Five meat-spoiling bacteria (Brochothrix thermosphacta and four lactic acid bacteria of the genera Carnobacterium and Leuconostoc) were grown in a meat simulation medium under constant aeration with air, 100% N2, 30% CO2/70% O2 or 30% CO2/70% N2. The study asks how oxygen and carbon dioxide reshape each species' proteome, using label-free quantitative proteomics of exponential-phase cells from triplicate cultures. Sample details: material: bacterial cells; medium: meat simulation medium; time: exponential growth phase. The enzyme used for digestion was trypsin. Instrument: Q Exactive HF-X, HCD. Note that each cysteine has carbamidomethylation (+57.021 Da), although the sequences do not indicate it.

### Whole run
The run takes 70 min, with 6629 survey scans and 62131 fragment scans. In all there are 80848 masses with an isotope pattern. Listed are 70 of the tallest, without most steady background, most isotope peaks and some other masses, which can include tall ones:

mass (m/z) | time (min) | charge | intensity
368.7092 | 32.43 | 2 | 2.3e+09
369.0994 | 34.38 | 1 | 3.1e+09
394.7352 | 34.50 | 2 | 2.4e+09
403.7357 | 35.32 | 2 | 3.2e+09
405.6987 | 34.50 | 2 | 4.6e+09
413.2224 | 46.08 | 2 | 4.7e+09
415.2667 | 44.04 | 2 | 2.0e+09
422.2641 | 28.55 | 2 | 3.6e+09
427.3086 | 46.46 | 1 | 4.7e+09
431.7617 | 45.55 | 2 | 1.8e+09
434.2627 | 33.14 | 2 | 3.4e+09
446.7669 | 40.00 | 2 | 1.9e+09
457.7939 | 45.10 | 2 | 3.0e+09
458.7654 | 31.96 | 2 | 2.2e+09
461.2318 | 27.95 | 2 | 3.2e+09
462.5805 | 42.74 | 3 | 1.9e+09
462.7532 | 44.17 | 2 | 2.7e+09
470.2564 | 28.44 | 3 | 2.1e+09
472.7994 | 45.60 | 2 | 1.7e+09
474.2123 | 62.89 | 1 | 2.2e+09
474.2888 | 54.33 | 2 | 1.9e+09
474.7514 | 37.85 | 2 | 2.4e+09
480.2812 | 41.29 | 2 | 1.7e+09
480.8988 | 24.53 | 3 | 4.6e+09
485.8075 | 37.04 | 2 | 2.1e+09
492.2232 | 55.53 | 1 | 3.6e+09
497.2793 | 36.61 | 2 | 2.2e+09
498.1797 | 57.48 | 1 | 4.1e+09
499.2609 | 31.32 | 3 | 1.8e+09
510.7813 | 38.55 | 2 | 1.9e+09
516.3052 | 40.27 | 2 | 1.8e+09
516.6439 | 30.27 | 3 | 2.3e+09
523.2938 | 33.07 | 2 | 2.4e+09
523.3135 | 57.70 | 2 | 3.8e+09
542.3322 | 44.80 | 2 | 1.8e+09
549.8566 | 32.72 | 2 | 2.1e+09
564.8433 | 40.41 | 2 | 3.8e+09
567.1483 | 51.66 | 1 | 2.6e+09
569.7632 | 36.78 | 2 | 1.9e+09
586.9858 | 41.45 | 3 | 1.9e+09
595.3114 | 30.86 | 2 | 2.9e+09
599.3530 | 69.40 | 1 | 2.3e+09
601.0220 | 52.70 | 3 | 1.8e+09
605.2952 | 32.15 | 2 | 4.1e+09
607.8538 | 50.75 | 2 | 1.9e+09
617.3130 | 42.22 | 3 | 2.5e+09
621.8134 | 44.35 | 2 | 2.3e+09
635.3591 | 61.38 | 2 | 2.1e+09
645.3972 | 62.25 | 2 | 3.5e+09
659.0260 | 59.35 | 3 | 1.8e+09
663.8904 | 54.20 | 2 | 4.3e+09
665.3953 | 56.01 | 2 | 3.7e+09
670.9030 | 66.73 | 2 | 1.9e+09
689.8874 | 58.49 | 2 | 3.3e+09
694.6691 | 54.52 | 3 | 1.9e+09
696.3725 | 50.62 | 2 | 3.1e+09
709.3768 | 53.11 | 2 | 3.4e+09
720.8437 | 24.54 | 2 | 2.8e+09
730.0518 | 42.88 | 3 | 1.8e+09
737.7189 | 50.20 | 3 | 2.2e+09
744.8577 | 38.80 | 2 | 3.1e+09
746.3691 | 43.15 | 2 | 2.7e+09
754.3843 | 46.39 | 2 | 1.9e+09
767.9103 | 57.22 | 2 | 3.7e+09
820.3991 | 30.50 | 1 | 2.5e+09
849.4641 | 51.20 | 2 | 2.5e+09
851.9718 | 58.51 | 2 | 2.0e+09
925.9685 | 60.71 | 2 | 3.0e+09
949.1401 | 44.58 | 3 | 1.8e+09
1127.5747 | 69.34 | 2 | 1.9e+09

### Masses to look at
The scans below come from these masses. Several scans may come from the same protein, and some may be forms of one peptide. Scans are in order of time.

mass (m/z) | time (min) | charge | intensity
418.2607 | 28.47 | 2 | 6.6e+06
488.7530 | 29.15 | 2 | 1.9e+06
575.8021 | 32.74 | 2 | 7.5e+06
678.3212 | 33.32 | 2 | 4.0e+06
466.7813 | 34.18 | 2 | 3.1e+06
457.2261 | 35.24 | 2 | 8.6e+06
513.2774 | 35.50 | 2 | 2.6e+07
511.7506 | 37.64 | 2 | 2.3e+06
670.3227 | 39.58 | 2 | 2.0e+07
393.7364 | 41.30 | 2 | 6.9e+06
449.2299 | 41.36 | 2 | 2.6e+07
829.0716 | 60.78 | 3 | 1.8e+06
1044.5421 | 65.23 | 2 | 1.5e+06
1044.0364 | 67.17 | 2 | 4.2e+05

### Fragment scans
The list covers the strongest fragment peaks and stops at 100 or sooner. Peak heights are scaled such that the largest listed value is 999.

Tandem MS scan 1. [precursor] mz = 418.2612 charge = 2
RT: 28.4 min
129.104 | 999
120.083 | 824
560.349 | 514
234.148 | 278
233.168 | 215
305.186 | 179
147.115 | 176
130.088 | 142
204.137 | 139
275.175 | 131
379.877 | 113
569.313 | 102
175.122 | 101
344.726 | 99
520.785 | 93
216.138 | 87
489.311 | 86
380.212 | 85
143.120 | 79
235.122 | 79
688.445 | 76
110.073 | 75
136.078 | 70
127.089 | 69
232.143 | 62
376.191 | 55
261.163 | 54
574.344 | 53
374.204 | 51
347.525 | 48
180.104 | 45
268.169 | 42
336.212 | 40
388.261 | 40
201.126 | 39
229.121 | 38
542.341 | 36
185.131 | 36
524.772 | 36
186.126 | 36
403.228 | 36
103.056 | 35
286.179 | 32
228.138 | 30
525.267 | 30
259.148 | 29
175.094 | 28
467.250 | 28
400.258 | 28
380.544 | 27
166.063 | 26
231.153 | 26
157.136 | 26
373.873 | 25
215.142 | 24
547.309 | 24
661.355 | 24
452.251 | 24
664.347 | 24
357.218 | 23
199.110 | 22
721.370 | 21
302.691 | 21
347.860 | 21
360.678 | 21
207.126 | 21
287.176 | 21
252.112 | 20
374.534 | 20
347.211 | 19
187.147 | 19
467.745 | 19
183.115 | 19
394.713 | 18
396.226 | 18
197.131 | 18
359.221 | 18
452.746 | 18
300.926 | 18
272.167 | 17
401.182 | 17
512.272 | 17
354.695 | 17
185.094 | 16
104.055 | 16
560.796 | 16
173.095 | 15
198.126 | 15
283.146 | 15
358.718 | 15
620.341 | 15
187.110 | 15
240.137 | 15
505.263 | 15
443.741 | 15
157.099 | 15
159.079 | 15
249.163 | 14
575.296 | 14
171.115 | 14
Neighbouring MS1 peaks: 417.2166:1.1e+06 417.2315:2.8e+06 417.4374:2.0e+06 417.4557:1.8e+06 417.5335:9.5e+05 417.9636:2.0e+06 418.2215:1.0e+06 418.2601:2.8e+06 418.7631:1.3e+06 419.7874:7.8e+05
Assignments: 147.12 [y1 +K], 204.14 [y2 +G], 275.18 [y3 +A], 388.26 [y4 +I], 489.31 [y5 +T], 560.35 [y6 +A], 688.45 [y7 +K], 344.73 [y7^2], 347.21 [b3 +FKA], 129.10 [y1-18], 130.09 [y1-17], 186.13 [y2-18], 187.11 [y2-17], 542.34 [y6-18], 336.21 [y7-17^2], 259.15 [b2-17], 268.17 [internal ATI-18], 286.18 [internal ATI], 357.22 [internal ATIA], 120.08 [Imm-F]
Proposed peptide: FKATIAGK - 0.99
Protein: Cell division protein ZapA (zapA, A0AAW9JSZ5)

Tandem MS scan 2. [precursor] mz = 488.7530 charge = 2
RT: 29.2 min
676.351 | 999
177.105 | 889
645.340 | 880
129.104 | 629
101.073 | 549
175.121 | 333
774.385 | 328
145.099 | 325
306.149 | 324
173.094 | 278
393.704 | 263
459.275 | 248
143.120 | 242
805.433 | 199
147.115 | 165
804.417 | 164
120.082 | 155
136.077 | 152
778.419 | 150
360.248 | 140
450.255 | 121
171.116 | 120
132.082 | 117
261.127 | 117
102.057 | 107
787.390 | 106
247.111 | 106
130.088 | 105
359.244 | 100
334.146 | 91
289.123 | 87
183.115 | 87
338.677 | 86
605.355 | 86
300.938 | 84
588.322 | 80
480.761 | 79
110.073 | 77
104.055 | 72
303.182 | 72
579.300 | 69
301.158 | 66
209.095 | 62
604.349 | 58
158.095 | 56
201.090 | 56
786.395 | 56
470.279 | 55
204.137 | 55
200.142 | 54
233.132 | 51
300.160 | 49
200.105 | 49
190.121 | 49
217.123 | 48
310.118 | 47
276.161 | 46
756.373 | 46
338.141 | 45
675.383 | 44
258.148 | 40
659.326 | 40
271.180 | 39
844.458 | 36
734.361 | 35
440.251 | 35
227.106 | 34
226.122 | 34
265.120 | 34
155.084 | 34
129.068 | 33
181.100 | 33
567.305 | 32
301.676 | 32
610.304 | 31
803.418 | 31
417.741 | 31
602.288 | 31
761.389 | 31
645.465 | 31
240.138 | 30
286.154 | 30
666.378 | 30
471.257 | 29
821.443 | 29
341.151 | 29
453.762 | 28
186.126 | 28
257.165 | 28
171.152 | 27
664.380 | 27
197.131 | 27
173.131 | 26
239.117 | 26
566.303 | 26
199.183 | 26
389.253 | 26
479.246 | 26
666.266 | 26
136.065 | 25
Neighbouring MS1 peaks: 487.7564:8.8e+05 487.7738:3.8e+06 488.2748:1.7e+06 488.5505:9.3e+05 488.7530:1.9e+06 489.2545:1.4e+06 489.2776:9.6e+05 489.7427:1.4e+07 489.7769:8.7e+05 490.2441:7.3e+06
Assignments: 175.12 [y1 +R], 303.18 [y2 +Q], 450.26 [y3 +F], 579.30 [y4 +E], 676.35 [y5 +P], 338.68 [y5^2], 804.42 [y6 +Q], 173.09 [b2 +TA], 301.16 [b3 +Q], 158.10 [y1-17], 286.15 [y2-17], 659.33 [y5-17], 786.40 [y6-18], 787.39 [y6-17], 393.70 [y6-18^2], 155.08 [b2-18], 145.10 [a2], 101.07 [Imm-Q], 102.06 [Imm-E], 120.08 [Imm-F]
Proposed peptide: TAQPEFQR - 0.99
Protein: MurR/RpiR family transcriptional regulator (RAK27_12180, A0AAW9K837)

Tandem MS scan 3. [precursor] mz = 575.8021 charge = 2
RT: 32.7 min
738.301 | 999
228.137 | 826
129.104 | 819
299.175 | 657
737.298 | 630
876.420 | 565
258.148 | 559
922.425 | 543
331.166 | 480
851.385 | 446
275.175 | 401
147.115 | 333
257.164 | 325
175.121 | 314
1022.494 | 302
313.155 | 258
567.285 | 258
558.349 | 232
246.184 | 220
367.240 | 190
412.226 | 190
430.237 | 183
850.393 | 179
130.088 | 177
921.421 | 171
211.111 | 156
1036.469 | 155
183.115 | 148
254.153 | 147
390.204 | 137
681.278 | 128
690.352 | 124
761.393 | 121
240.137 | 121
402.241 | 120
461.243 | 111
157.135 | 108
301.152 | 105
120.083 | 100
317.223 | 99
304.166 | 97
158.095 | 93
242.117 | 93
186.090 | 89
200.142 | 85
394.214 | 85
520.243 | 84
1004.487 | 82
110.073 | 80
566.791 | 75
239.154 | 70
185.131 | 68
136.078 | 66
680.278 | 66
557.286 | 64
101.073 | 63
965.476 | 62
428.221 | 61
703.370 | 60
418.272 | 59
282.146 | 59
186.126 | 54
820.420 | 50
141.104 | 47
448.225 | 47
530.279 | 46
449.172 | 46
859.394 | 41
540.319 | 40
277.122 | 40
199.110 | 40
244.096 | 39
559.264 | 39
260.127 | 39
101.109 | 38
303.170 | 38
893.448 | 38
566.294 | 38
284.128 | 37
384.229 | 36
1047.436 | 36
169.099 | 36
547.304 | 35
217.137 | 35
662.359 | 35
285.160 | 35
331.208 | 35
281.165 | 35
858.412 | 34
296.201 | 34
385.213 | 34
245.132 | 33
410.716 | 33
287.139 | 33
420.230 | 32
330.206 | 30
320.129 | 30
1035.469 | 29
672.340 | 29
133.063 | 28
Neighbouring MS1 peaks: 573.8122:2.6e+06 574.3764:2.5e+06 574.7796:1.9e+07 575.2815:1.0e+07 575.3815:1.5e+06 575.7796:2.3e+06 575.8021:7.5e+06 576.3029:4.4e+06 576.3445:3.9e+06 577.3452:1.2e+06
Assignments: 147.12 [y1 +K], 275.18 [y2 +Q], 390.20 [y3 +D], 461.24 [y4 +A], 703.37 [y6 +EL], 965.48 [y8 +DF], 1022.49 [y9 +G], 186.13 [b2 +KG], 301.15 [b3 +D], 448.23 [b4 +F], 690.35 [b6 +EL], 761.39 [b7 +A], 876.42 [b8 +D], 1004.49 [b9 +Q], 129.10 [y1-18], 130.09 [y1-17], 257.16 [y2-18], 258.15 [y2-17], 169.10 [b2-17], 284.13 [b3-17], 559.26 [b5-18], 672.34 [b6-18], 858.41 [b8-18], 859.39 [b8-17], 101.11 [a1], 420.23 [a4], 662.36 [a6], 566.79 [p-18^2], 567.29 [p-17^2], 320.13 [internal GDF], 428.22 [internal LADQ], 449.17 [internal GDFE], 101.07 [Imm-Q], 120.08 [Imm-F]
Proposed peptide: KGDFELADQK - 0.90
Protein: PTS lactose/cellobiose transporter subunit IIA (RAK27_08295, A0AAW9K2G7)
Looks chimeric with: LNALGCSEER (2+), giving 175.12 [y1], 228.14 [b2], 299.18 [b3], 304.17 [y2], 520.24 [y4], 680.28 [y5], 737.30 [y6], 921.42 [y8], 1035.47 [y9]

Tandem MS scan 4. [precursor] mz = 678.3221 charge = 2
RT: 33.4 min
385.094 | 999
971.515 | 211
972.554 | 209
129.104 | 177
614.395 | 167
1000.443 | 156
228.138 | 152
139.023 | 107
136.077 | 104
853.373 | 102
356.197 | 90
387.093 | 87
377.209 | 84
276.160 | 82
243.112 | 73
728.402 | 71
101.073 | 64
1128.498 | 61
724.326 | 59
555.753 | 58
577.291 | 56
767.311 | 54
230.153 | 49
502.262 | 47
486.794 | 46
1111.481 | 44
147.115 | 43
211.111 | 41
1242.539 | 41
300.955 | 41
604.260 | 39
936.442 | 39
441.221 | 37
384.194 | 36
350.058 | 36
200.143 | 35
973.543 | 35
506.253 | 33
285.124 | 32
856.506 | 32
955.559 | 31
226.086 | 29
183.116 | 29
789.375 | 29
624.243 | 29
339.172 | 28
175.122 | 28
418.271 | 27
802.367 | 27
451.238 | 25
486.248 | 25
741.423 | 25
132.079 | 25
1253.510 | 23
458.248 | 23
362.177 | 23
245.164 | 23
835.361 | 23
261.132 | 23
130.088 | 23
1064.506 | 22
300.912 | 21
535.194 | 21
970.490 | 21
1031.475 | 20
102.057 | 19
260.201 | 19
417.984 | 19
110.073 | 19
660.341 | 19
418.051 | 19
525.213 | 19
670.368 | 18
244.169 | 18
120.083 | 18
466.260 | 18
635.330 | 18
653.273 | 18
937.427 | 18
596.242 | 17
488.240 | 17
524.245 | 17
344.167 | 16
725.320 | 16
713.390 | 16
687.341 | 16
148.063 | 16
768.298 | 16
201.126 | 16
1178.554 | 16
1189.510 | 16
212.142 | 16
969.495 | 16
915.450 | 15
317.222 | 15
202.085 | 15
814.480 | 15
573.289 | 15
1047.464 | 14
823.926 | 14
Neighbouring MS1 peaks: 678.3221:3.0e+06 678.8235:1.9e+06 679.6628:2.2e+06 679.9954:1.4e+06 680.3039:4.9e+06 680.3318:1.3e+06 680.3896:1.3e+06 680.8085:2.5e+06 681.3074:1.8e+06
Assignments: 148.06 [y1 +E], 276.16 [y2 +K], 377.21 [y3 +T], 506.25 [y4 +E], 577.29 [y5 +A], 724.33 [y6 +M[Oxidation]], 853.37 [y7 +E], 1000.44 [y8 +F], 1128.50 [y9 +Q], 1242.54 [y10 +N], 228.14 [b2 +IN], 356.20 [b3 +Q], 488.24 [y4-18], 789.38 [y7-64], 835.36 [y7-18], 936.44 [y8-64], 1064.51 [y9-64], 1111.48 [y9-17], 555.75 [y9-18^2], 1178.55 [y10-64], 211.11 [b2-17], 339.17 [b3-17], 200.14 [a2], 101.07 [Imm-Q], 102.06 [Imm-E], 120.08 [Imm-F]
Proposed peptide: INQFEM[Oxidation]AETKE - 0.99
Protein: Cell division protein ZapA (zapA, A0AAW9JSZ5)

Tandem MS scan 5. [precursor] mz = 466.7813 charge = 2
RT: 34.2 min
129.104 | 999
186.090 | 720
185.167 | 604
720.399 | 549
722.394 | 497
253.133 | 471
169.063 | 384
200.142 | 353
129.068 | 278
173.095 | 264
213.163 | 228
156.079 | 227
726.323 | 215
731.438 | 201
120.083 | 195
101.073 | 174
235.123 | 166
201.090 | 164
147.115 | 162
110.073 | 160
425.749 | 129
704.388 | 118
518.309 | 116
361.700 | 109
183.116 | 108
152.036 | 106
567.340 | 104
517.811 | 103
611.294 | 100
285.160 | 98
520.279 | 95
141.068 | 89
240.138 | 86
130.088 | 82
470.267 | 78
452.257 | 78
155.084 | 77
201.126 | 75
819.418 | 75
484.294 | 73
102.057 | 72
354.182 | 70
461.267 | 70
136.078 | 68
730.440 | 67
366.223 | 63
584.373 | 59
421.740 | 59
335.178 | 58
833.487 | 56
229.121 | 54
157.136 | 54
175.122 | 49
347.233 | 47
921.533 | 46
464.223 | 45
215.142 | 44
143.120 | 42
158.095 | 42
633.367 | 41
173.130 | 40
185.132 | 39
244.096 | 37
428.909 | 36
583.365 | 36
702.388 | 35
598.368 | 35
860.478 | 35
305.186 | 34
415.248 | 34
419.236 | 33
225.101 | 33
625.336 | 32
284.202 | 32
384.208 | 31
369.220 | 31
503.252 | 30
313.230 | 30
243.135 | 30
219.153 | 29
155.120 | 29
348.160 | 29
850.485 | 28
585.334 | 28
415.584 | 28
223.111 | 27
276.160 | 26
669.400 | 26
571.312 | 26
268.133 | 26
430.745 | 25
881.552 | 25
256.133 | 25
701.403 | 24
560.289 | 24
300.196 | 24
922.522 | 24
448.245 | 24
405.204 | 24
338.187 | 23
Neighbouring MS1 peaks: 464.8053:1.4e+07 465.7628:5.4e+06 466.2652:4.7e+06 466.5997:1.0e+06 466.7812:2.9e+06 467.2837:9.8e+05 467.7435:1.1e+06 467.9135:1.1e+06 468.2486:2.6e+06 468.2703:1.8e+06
Assignments: 147.12 [y1 +K], 305.19 [y3 +SA], 520.28 [y5 +TN], 633.37 [y6 +I], 720.40 [y7 +S], 833.49 [y8 +I], 213.16 [b2 +VI], 300.20 [b3 +S], 129.10 [y1-18], 130.09 [y1-17], 200.14 [y2-18], 201.13 [y2-17], 503.25 [y5-17], 702.39 [y7-18], 185.17 [a2]
Proposed peptide: VISITNSAK - 0.99
Protein: MurR/RpiR family transcriptional regulator (RAK27_12180, A0AAW9K837)

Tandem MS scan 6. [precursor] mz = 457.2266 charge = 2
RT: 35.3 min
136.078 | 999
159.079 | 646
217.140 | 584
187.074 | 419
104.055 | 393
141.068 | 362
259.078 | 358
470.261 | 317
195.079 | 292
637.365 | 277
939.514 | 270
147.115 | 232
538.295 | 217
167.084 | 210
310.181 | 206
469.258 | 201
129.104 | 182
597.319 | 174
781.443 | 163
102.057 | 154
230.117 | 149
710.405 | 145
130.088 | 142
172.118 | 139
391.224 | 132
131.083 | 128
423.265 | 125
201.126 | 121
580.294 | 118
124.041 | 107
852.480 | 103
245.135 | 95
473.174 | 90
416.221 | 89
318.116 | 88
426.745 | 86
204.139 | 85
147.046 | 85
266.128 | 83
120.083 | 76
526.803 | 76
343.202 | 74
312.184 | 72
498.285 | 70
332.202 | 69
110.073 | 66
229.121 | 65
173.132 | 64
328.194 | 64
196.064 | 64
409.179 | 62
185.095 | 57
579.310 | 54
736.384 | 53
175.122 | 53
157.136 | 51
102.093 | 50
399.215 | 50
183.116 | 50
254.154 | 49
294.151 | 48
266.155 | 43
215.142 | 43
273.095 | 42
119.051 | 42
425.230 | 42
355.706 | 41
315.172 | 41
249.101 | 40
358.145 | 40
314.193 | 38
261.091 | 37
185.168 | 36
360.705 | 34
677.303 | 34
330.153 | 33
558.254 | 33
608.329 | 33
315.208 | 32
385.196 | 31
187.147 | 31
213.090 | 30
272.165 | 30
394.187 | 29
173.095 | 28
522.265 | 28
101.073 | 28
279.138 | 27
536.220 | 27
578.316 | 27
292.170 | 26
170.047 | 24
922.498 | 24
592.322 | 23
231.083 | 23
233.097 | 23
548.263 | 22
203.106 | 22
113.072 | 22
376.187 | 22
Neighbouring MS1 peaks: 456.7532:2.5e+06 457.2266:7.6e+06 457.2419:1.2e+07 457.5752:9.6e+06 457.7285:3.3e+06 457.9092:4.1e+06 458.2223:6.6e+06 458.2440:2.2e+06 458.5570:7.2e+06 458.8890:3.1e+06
Assignments: 147.12 [y1 +K], 310.18 [y2 +Y], 423.27 [y3 +L], 538.30 [y4 +D], 637.37 [y5 +V], 129.10 [y1-18], 130.09 [y1-17], 292.17 [y2-18], 213.09 [b2-64], 259.08 [b2-18], 358.15 [b3-18], 473.17 [b4-18], 102.06 [a1], 425.23 [p-64^2], 328.19 [internal VDL], 104.06 [Imm-M], 136.08 [Imm-Y]
Proposed peptide: EM[Oxidation]VDLYK - 0.99
Protein: PTS lactose/cellobiose transporter subunit IIA (RAK27_08295, A0AAW9K2G7)
Looks chimeric with: GEMISAAIQHQGK (3+), giving 187.07 [b2], 204.14 [y2], 318.12 [b3], 469.26 [y4], 597.32 [y5], 710.41 [y6], 781.44 [y7], 852.48 [y8], 939.51 [y9]

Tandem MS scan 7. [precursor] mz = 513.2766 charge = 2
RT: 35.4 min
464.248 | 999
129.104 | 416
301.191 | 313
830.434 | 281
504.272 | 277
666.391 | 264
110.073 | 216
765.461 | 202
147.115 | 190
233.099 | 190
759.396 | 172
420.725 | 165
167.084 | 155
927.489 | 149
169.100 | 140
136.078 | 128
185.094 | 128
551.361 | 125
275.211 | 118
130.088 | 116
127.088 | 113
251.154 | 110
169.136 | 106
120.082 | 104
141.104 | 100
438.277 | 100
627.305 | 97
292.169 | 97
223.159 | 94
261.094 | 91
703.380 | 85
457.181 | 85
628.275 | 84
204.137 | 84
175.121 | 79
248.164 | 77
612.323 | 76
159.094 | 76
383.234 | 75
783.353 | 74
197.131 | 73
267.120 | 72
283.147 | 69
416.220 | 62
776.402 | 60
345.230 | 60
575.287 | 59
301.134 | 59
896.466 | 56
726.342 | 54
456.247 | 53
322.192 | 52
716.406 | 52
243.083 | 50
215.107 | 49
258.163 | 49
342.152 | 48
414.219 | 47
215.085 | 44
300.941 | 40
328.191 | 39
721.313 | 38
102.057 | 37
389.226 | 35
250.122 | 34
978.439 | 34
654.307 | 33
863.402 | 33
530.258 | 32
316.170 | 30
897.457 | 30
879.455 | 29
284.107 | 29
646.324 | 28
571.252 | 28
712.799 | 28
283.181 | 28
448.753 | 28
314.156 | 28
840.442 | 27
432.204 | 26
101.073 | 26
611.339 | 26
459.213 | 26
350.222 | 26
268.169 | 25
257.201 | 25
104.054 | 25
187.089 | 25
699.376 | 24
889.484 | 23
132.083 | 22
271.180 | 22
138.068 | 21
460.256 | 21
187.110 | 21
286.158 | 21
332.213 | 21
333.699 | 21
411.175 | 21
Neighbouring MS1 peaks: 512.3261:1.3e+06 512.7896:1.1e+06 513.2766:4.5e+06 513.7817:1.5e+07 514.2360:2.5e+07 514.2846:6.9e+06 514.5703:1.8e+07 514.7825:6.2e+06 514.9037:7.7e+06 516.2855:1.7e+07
Assignments: 147.12 [y1 +K], 275.21 [y2 +K], 438.28 [y3 +Y], 551.36 [y4 +L], 666.39 [y5 +D], 333.70 [y5^2], 765.46 [y6 +V], 383.23 [y6^2], 448.75 [y7^2 +M], 261.09 [b2 +EM], 129.10 [y1-18], 130.09 [y1-17], 257.20 [y2-18], 243.08 [b2-18], 342.15 [b3-18], 457.18 [b4-18], 102.06 [a1], 233.10 [a2], 504.27 [p-18^2], 328.19 [internal VDL], 104.05 [Imm-M], 136.08 [Imm-Y]
Proposed peptide: EMVDLYKK - 0.99
Protein: PTS lactose/cellobiose transporter subunit IIA (RAK27_08295, A0AAW9K2G7)

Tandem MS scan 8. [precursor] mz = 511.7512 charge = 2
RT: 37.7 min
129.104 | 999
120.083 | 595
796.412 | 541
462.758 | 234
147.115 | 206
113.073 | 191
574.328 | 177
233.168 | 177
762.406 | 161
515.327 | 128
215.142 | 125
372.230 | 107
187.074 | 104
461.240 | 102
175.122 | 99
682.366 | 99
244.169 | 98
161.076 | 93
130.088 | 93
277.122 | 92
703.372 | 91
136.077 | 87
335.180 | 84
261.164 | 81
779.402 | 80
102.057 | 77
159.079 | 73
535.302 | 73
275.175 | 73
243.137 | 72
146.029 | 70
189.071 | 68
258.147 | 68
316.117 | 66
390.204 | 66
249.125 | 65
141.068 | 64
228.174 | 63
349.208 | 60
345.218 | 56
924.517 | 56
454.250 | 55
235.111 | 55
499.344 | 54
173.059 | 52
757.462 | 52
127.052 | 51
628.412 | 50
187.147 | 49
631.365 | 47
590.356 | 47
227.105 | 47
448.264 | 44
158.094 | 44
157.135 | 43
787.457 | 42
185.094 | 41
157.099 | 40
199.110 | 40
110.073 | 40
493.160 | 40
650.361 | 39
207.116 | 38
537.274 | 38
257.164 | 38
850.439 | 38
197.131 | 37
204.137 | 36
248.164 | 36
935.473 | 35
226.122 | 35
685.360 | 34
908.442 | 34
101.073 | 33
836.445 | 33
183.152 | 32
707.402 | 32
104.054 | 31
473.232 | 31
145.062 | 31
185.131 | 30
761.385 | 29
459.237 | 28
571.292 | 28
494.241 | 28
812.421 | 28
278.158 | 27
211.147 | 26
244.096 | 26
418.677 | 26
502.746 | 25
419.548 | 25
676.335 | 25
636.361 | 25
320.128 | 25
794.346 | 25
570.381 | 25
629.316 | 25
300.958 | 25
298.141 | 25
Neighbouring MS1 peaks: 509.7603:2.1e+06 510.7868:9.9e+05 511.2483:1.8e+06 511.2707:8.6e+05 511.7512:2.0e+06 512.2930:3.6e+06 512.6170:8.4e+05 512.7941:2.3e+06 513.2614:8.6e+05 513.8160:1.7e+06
Relative to scan 3, this peptide measures about 128.10 Da lighter. Shared peaks include that scan's y1, y2, y3, y4 and y6. Shifted by that mass: scan 3's b4 to 320.13 (b3 here).
Assignments: 147.12 [y1 +K], 275.18 [y2 +Q], 390.20 [y3 +D], 461.24 [y4 +A], 574.33 [y5 +L], 703.37 [y6 +E], 850.44 [y7 +F], 173.06 [b2 +GD], 320.13 [b3 +F], 129.10 [y1-18], 130.09 [y1-17], 257.16 [y2-18], 258.15 [y2-17], 685.36 [y6-18], 145.06 [a2], 502.75 [p-18^2], 101.07 [Imm-Q], 102.06 [Imm-E], 120.08 [Imm-F]
Proposed peptide: GDFELADQK - 0.99
Protein: PTS lactose/cellobiose transporter subunit IIA (RAK27_08295, A0AAW9K2G7)

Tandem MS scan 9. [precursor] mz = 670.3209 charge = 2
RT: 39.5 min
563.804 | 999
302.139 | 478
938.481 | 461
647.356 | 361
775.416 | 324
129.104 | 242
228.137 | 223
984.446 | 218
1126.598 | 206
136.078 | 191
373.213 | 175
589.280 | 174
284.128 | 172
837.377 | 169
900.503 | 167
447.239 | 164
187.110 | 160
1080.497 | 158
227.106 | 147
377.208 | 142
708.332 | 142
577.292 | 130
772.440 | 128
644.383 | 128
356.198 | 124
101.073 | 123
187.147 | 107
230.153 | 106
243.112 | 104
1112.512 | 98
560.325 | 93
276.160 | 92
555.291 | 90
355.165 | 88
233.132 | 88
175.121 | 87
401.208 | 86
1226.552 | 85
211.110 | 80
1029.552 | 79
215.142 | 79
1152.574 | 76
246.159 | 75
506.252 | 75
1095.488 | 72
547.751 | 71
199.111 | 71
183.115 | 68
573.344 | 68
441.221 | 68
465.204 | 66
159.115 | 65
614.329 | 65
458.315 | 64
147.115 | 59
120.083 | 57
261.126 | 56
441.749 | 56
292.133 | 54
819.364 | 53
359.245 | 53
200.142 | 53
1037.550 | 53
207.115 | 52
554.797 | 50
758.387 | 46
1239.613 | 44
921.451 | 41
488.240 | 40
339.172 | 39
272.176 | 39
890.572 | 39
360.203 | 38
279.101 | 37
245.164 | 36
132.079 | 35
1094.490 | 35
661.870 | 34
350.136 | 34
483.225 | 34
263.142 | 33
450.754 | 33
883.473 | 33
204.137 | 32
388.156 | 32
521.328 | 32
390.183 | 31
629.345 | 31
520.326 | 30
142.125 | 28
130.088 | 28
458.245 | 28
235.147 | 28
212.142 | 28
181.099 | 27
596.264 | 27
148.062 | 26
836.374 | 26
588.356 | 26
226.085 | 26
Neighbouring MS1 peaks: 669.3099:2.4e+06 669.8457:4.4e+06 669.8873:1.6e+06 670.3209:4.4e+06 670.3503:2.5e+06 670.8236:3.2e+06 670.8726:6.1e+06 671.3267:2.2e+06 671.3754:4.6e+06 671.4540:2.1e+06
Compared with scan 4, the neutral mass is about 16.00 Da lighter. The peaks in common include that scan's b2, b3, y1, y2, y3, y4 and y5. Shifted by that mass: that scan's y6 to 708.33, y7 to 837.38, y8 to 984.45, y9 to 1112.51, y10 to 1226.55.
Assignments: 148.06 [y1 +E], 276.16 [y2 +K], 377.21 [y3 +T], 506.25 [y4 +E], 577.29 [y5 +A], 708.33 [y6 +M], 837.38 [y7 +E], 984.45 [y8 +F], 1112.51 [y9 +Q], 1226.55 [y10 +N], 228.14 [b2 +IN], 356.20 [b3 +Q], 488.24 [y4-18], 819.36 [y7-18], 1094.49 [y9-18], 1095.49 [y9-17], 547.75 [y9-18^2], 211.11 [b2-17], 339.17 [b3-17], 200.14 [a2], 101.07 [Imm-Q], 120.08 [Imm-F]
Proposed peptide: INQFEMAETKE - 0.99
Protein: Cell division protein ZapA (zapA, A0AAW9JSZ5)

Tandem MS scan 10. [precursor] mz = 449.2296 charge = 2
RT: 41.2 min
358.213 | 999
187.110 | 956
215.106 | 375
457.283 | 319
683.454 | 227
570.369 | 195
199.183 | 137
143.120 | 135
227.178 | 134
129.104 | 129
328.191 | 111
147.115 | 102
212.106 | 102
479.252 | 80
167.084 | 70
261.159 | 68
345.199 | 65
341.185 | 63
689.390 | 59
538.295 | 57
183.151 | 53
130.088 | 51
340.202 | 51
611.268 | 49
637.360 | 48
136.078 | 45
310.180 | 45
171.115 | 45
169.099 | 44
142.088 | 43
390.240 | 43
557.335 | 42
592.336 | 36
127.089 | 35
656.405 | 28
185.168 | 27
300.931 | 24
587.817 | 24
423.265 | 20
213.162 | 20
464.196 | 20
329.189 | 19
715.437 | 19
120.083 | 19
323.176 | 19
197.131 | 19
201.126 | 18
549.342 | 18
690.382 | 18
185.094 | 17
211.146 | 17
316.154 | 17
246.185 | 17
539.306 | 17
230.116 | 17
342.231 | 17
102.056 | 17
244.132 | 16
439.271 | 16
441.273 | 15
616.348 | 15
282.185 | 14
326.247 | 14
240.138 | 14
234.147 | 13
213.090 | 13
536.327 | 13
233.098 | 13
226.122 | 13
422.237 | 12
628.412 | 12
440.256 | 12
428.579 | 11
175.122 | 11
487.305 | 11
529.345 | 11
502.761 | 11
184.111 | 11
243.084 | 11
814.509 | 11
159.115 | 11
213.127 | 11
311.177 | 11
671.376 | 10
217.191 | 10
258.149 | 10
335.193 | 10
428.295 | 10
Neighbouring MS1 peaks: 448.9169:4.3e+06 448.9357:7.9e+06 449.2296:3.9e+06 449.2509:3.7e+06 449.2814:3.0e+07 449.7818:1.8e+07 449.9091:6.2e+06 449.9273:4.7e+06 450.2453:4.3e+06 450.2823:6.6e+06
Relative to scan 6, the neutral mass is about 15.99 Da lighter. Recurring here: that scan's y1, y2, y3, y4 and y5.
Assignments: 147.12 [y1 +K], 310.18 [y2 +Y], 423.27 [y3 +L], 538.30 [y4 +D], 637.36 [y5 +V], 129.10 [y1-18], 130.09 [y1-17], 243.08 [b2-18], 102.06 [a1], 233.10 [a2], 136.08 [Imm-Y]
Proposed peptide: EMVDLYK - 0.90
Protein: PTS lactose/cellobiose transporter subunit IIA (RAK27_08295, A0AAW9K2G7)

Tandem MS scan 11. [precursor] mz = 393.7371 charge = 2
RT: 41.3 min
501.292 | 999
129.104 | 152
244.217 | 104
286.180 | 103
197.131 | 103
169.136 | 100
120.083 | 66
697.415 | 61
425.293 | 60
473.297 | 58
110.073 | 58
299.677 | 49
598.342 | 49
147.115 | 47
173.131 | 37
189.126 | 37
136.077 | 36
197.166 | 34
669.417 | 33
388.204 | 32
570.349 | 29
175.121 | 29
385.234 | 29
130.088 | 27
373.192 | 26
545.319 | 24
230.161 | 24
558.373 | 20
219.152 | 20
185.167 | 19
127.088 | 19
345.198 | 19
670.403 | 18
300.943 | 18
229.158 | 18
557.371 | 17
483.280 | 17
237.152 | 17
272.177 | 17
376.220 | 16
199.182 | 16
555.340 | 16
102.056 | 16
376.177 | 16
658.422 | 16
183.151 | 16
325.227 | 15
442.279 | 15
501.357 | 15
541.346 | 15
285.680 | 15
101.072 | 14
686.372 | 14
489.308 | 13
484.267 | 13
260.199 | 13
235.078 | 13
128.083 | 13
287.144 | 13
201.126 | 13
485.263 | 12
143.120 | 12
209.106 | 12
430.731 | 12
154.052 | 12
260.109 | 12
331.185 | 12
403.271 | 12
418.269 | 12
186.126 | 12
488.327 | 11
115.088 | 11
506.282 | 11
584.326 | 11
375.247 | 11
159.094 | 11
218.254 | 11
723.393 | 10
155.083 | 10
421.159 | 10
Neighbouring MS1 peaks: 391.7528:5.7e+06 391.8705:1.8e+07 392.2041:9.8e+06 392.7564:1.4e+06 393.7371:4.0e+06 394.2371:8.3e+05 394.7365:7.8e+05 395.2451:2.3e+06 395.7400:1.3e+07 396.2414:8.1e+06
Assignments: 189.13 [y2 +VA], 286.18 [y3 +P], 331.19 [b3 +KMA], 388.20 [b4 +G], 501.29 [b5 +I], 598.34 [b6 +P], 299.68 [b6^2], 697.42 [b7 +V], 483.28 [b5-18], 484.27 [b5-17], 473.30 [a5], 570.35 [a6], 669.42 [a7], 169.14 [internal PV-28], 197.13 [internal PV], 260.11 [internal MAG]
Proposed peptide: KMAGIPVA - 0.95
Protein: PTS lactose/cellobiose transporter subunit IIA (RAK27_08295, A0AAW9K2G7)

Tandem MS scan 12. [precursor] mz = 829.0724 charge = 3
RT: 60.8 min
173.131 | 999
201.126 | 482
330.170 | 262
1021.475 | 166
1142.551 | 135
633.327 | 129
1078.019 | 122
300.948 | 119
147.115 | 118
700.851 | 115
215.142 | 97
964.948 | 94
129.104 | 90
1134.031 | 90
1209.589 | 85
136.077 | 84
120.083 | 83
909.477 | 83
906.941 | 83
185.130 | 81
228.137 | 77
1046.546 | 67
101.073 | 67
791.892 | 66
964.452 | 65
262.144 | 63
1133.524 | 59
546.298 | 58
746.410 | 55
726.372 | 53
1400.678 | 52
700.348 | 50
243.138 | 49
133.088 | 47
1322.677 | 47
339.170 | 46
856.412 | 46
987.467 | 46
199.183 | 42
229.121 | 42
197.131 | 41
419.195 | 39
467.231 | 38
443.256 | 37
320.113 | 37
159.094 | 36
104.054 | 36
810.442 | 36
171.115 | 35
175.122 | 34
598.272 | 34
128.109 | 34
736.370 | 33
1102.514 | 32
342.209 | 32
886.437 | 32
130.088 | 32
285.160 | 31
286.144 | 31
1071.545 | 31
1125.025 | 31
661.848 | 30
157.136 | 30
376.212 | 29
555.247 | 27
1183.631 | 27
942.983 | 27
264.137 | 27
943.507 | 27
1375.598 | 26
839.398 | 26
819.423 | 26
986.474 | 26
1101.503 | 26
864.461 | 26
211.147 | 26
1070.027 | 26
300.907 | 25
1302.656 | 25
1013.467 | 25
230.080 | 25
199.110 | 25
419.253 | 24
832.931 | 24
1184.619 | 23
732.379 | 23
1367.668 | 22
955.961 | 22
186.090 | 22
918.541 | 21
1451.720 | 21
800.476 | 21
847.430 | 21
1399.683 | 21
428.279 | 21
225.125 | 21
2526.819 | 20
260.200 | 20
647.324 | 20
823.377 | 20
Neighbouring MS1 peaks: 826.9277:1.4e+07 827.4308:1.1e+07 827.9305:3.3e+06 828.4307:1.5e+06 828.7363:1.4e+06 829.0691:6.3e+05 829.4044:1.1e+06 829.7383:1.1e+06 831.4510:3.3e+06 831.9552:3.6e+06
Assignments: 147.12 [y1 +K], 262.14 [y2 +D], 546.30 [y5 +GNI], 633.33 [y6 +S], 746.41 [y7 +I], 909.48 [y8 +Y], 1046.55 [y9 +H], 1322.68 [y11 +IY], 661.85 [y11^2], 1451.72 [y12 +E], 726.37 [y12^2], 791.89 [y13^2 +M], 856.41 [y14^2 +E], 906.94 [y15^2 +T], 964.45 [y16^2 +D], 1021.48 [y17^2 +N], 1078.02 [y18^2 +L], 1142.55 [y19^2 +E], 201.13 [b2 +TV], 330.17 [b3 +E], 443.26 [b4 +L], 129.10 [y1-18], 130.09 [y1-17], 1133.52 [y19-18^2], 1134.03 [y19-17^2], 173.13 [a2], 215.14 [internal EL-28], 225.13 [internal EL-18], 228.14 [internal LN], 229.12 [internal VE], 230.08 [internal ND], 243.14 [internal EL], 285.16 [internal GNI], 342.21 [internal VEL], 104.05 [Imm-M], 136.08 [Imm-Y], 964.95 [y16^2 isotope]
Proposed peptide: TVELNDTEMEIYHYISGNIDK isolated at M+1 - 0.99
Protein: MurR/RpiR family transcriptional regulator (RAK27_12180, A0AAW9K837)

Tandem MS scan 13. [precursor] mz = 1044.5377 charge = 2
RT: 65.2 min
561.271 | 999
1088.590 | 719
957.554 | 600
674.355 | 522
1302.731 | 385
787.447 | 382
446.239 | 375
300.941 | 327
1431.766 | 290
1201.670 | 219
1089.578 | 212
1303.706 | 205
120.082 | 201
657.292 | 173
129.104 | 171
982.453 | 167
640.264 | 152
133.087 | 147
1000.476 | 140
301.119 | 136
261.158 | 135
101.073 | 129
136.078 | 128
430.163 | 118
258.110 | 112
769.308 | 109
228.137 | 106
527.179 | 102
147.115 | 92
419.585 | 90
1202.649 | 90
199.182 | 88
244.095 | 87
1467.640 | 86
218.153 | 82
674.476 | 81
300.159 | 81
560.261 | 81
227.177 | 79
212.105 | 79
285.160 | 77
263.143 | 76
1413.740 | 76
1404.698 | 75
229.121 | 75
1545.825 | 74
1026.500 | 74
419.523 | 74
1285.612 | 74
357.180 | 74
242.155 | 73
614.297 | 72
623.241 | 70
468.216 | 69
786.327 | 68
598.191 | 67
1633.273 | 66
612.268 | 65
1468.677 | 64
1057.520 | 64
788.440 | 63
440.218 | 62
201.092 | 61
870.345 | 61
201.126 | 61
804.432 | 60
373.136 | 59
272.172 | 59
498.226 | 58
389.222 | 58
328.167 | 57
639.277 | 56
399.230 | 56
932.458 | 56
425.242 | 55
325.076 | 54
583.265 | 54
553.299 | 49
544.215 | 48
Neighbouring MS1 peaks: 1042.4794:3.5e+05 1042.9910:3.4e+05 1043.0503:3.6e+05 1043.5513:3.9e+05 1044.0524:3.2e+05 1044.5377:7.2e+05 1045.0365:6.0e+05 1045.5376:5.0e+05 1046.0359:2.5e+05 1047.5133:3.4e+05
Assignments: 147.12 [y1 +K], 218.15 [y2 +A], 389.22 [y4 +GN], 446.24 [y5 +G], 561.27 [y6 +N[Deamidated]], 674.36 [y7 +I], 787.45 [y8 +I], 957.55 [y10 +GL], 1088.59 [y11 +M], 1201.67 [y12 +I], 1302.73 [y13 +T], 1431.77 [y14 +E], 301.12 [b3 +GDQ], 430.16 [b4 +E], 544.22 [b5 +N], 657.29 [b6 +L], 786.33 [b7 +E], 1000.48 [b9 +TI], 129.10 [y1-18], 201.13 [y2-17], 1413.74 [y14-18], 527.18 [b5-17], 639.28 [b6-18], 640.26 [b6-17], 769.31 [b7-17], 870.35 [b8-17], 982.45 [b9-18], 199.18 [internal LI-28], 227.18 [internal LI], 228.14 [internal NL], 229.12 [internal IN[Deamidated]], 244.10 [internal DQ], 258.11 [internal QE], 357.18 [internal ENL], 399.23 [internal IIN[Deamidated]G], 101.07 [Imm-Q]
Proposed peptide: GDQENLETIMGLIIN[Deamidated]GGNAK - 0.99
Protein: PTS lactose/cellobiose transporter subunit IIA (RAK27_08295, A0AAW9K2G7)

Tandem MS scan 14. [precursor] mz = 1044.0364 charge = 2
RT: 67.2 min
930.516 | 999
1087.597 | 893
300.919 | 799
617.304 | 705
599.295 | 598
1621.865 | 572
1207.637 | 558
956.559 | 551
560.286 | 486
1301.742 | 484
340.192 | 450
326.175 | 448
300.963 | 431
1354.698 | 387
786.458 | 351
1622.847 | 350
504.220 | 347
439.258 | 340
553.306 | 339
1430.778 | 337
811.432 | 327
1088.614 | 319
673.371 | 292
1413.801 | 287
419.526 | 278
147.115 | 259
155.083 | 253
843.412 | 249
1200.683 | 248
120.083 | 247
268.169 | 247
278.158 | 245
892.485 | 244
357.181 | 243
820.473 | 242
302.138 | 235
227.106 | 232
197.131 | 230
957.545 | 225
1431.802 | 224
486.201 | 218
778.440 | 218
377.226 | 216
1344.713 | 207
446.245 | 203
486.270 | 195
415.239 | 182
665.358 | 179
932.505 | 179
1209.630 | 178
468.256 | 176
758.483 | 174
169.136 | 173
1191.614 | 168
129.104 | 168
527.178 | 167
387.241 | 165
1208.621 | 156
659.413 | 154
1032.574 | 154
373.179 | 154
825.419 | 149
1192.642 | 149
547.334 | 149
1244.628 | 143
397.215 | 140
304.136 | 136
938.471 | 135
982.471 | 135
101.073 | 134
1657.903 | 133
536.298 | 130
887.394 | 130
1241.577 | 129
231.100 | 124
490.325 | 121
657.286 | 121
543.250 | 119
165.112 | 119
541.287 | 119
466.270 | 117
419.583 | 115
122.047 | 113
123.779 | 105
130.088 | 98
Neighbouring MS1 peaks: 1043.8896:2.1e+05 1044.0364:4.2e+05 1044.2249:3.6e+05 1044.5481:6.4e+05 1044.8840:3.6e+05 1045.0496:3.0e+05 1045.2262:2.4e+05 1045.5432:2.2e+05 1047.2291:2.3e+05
Against scan 13, the neutral mass is about 1.00 Da lighter. Shared peaks include scan 13's b6, y1 and y5. Shifted by that mass: that scan's y8 to 786.46, y10 to 956.56, y11 to 1087.60, y12 to 1200.68, y13 to 1301.74.
Assignments: 147.12 [y1 +K], 446.25 [y5], 560.29 [y6 +N], 673.37 [y7 +I], 786.46 [y8 +I], 956.56 [y10 +GL], 1087.60 [y11 +M], 1200.68 [y12 +I], 1301.74 [y13 +T], 1430.78 [y14 +E], 1657.90 [y16 +NL], 657.29 [b6], 887.39 [b8 +ET], 129.10 [y1-18], 130.09 [y1-17], 543.25 [y6-17], 527.18 [b5-17], 982.47 [b9-18], 357.18 [internal ENL], 415.24 [internal IMGL], 101.07 [Imm-Q]
Proposed peptide: GDQENLETIMGLIINGGNAK - 0.99
Protein: PTS lactose/cellobiose transporter subunit IIA (RAK27_08295, A0AAW9K2G7)

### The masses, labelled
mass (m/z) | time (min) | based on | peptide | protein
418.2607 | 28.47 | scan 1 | FKATIAGK | zapA
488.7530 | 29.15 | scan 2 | TAQPEFQR | MurR/RpiR family transcriptional regulator (A0AAW9K837)
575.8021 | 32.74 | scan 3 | KGDFELADQK | PTS lactose/cellobiose transporter subunit IIA (A0AAW9K2G7)
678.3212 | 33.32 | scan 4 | INQFEM[Oxidation]AETKE | zapA
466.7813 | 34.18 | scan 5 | VISITNSAK | MurR/RpiR family transcriptional regulator (A0AAW9K837)
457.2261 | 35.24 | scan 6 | EM[Oxidation]VDLYK | PTS lactose/cellobiose transporter subunit IIA (A0AAW9K2G7)
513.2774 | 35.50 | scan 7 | EMVDLYKK | PTS lactose/cellobiose transporter subunit IIA (A0AAW9K2G7)
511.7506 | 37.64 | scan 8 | GDFELADQK | PTS lactose/cellobiose transporter subunit IIA (A0AAW9K2G7)
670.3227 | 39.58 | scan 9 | INQFEMAETKE | zapA
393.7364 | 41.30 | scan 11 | KMAGIPVA | PTS lactose/cellobiose transporter subunit IIA (A0AAW9K2G7)
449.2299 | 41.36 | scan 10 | EMVDLYK | PTS lactose/cellobiose transporter subunit IIA (A0AAW9K2G7)
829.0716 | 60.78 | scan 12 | TVELNDTEMEIYHYISGNIDK isolated at M+1 | MurR/RpiR family transcriptional regulator (A0AAW9K837)
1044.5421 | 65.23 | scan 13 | GDQENLETIMGLIIN[Deamidated]GGNAK | PTS lactose/cellobiose transporter subunit IIA (A0AAW9K2G7)
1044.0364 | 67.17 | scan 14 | GDQENLETIMGLIINGGNAK | PTS lactose/cellobiose transporter subunit IIA (A0AAW9K2G7)

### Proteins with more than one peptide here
- Scans 1, 4 and 9: 2 peptides of Cell division protein ZapA (zapA, A0AAW9JSZ5). These scans cover residues 8-15 and 87-97 of its 97 residues.
- Scans 2, 5 and 12: 3 peptides of MurR/RpiR family transcriptional regulator (RAK27_12180, A0AAW9K837). These scans cover residues 7-27, 93-100 and 191-199 of its 257 residues.
- Scans 3, 6, 7, 8, 10, 11, 13 and 14: 6 peptides of PTS lactose/cellobiose transporter subunit IIA (RAK27_08295, A0AAW9K2G7). These scans cover residues 2-21, 33-42 and 95-109 of its 109 residues.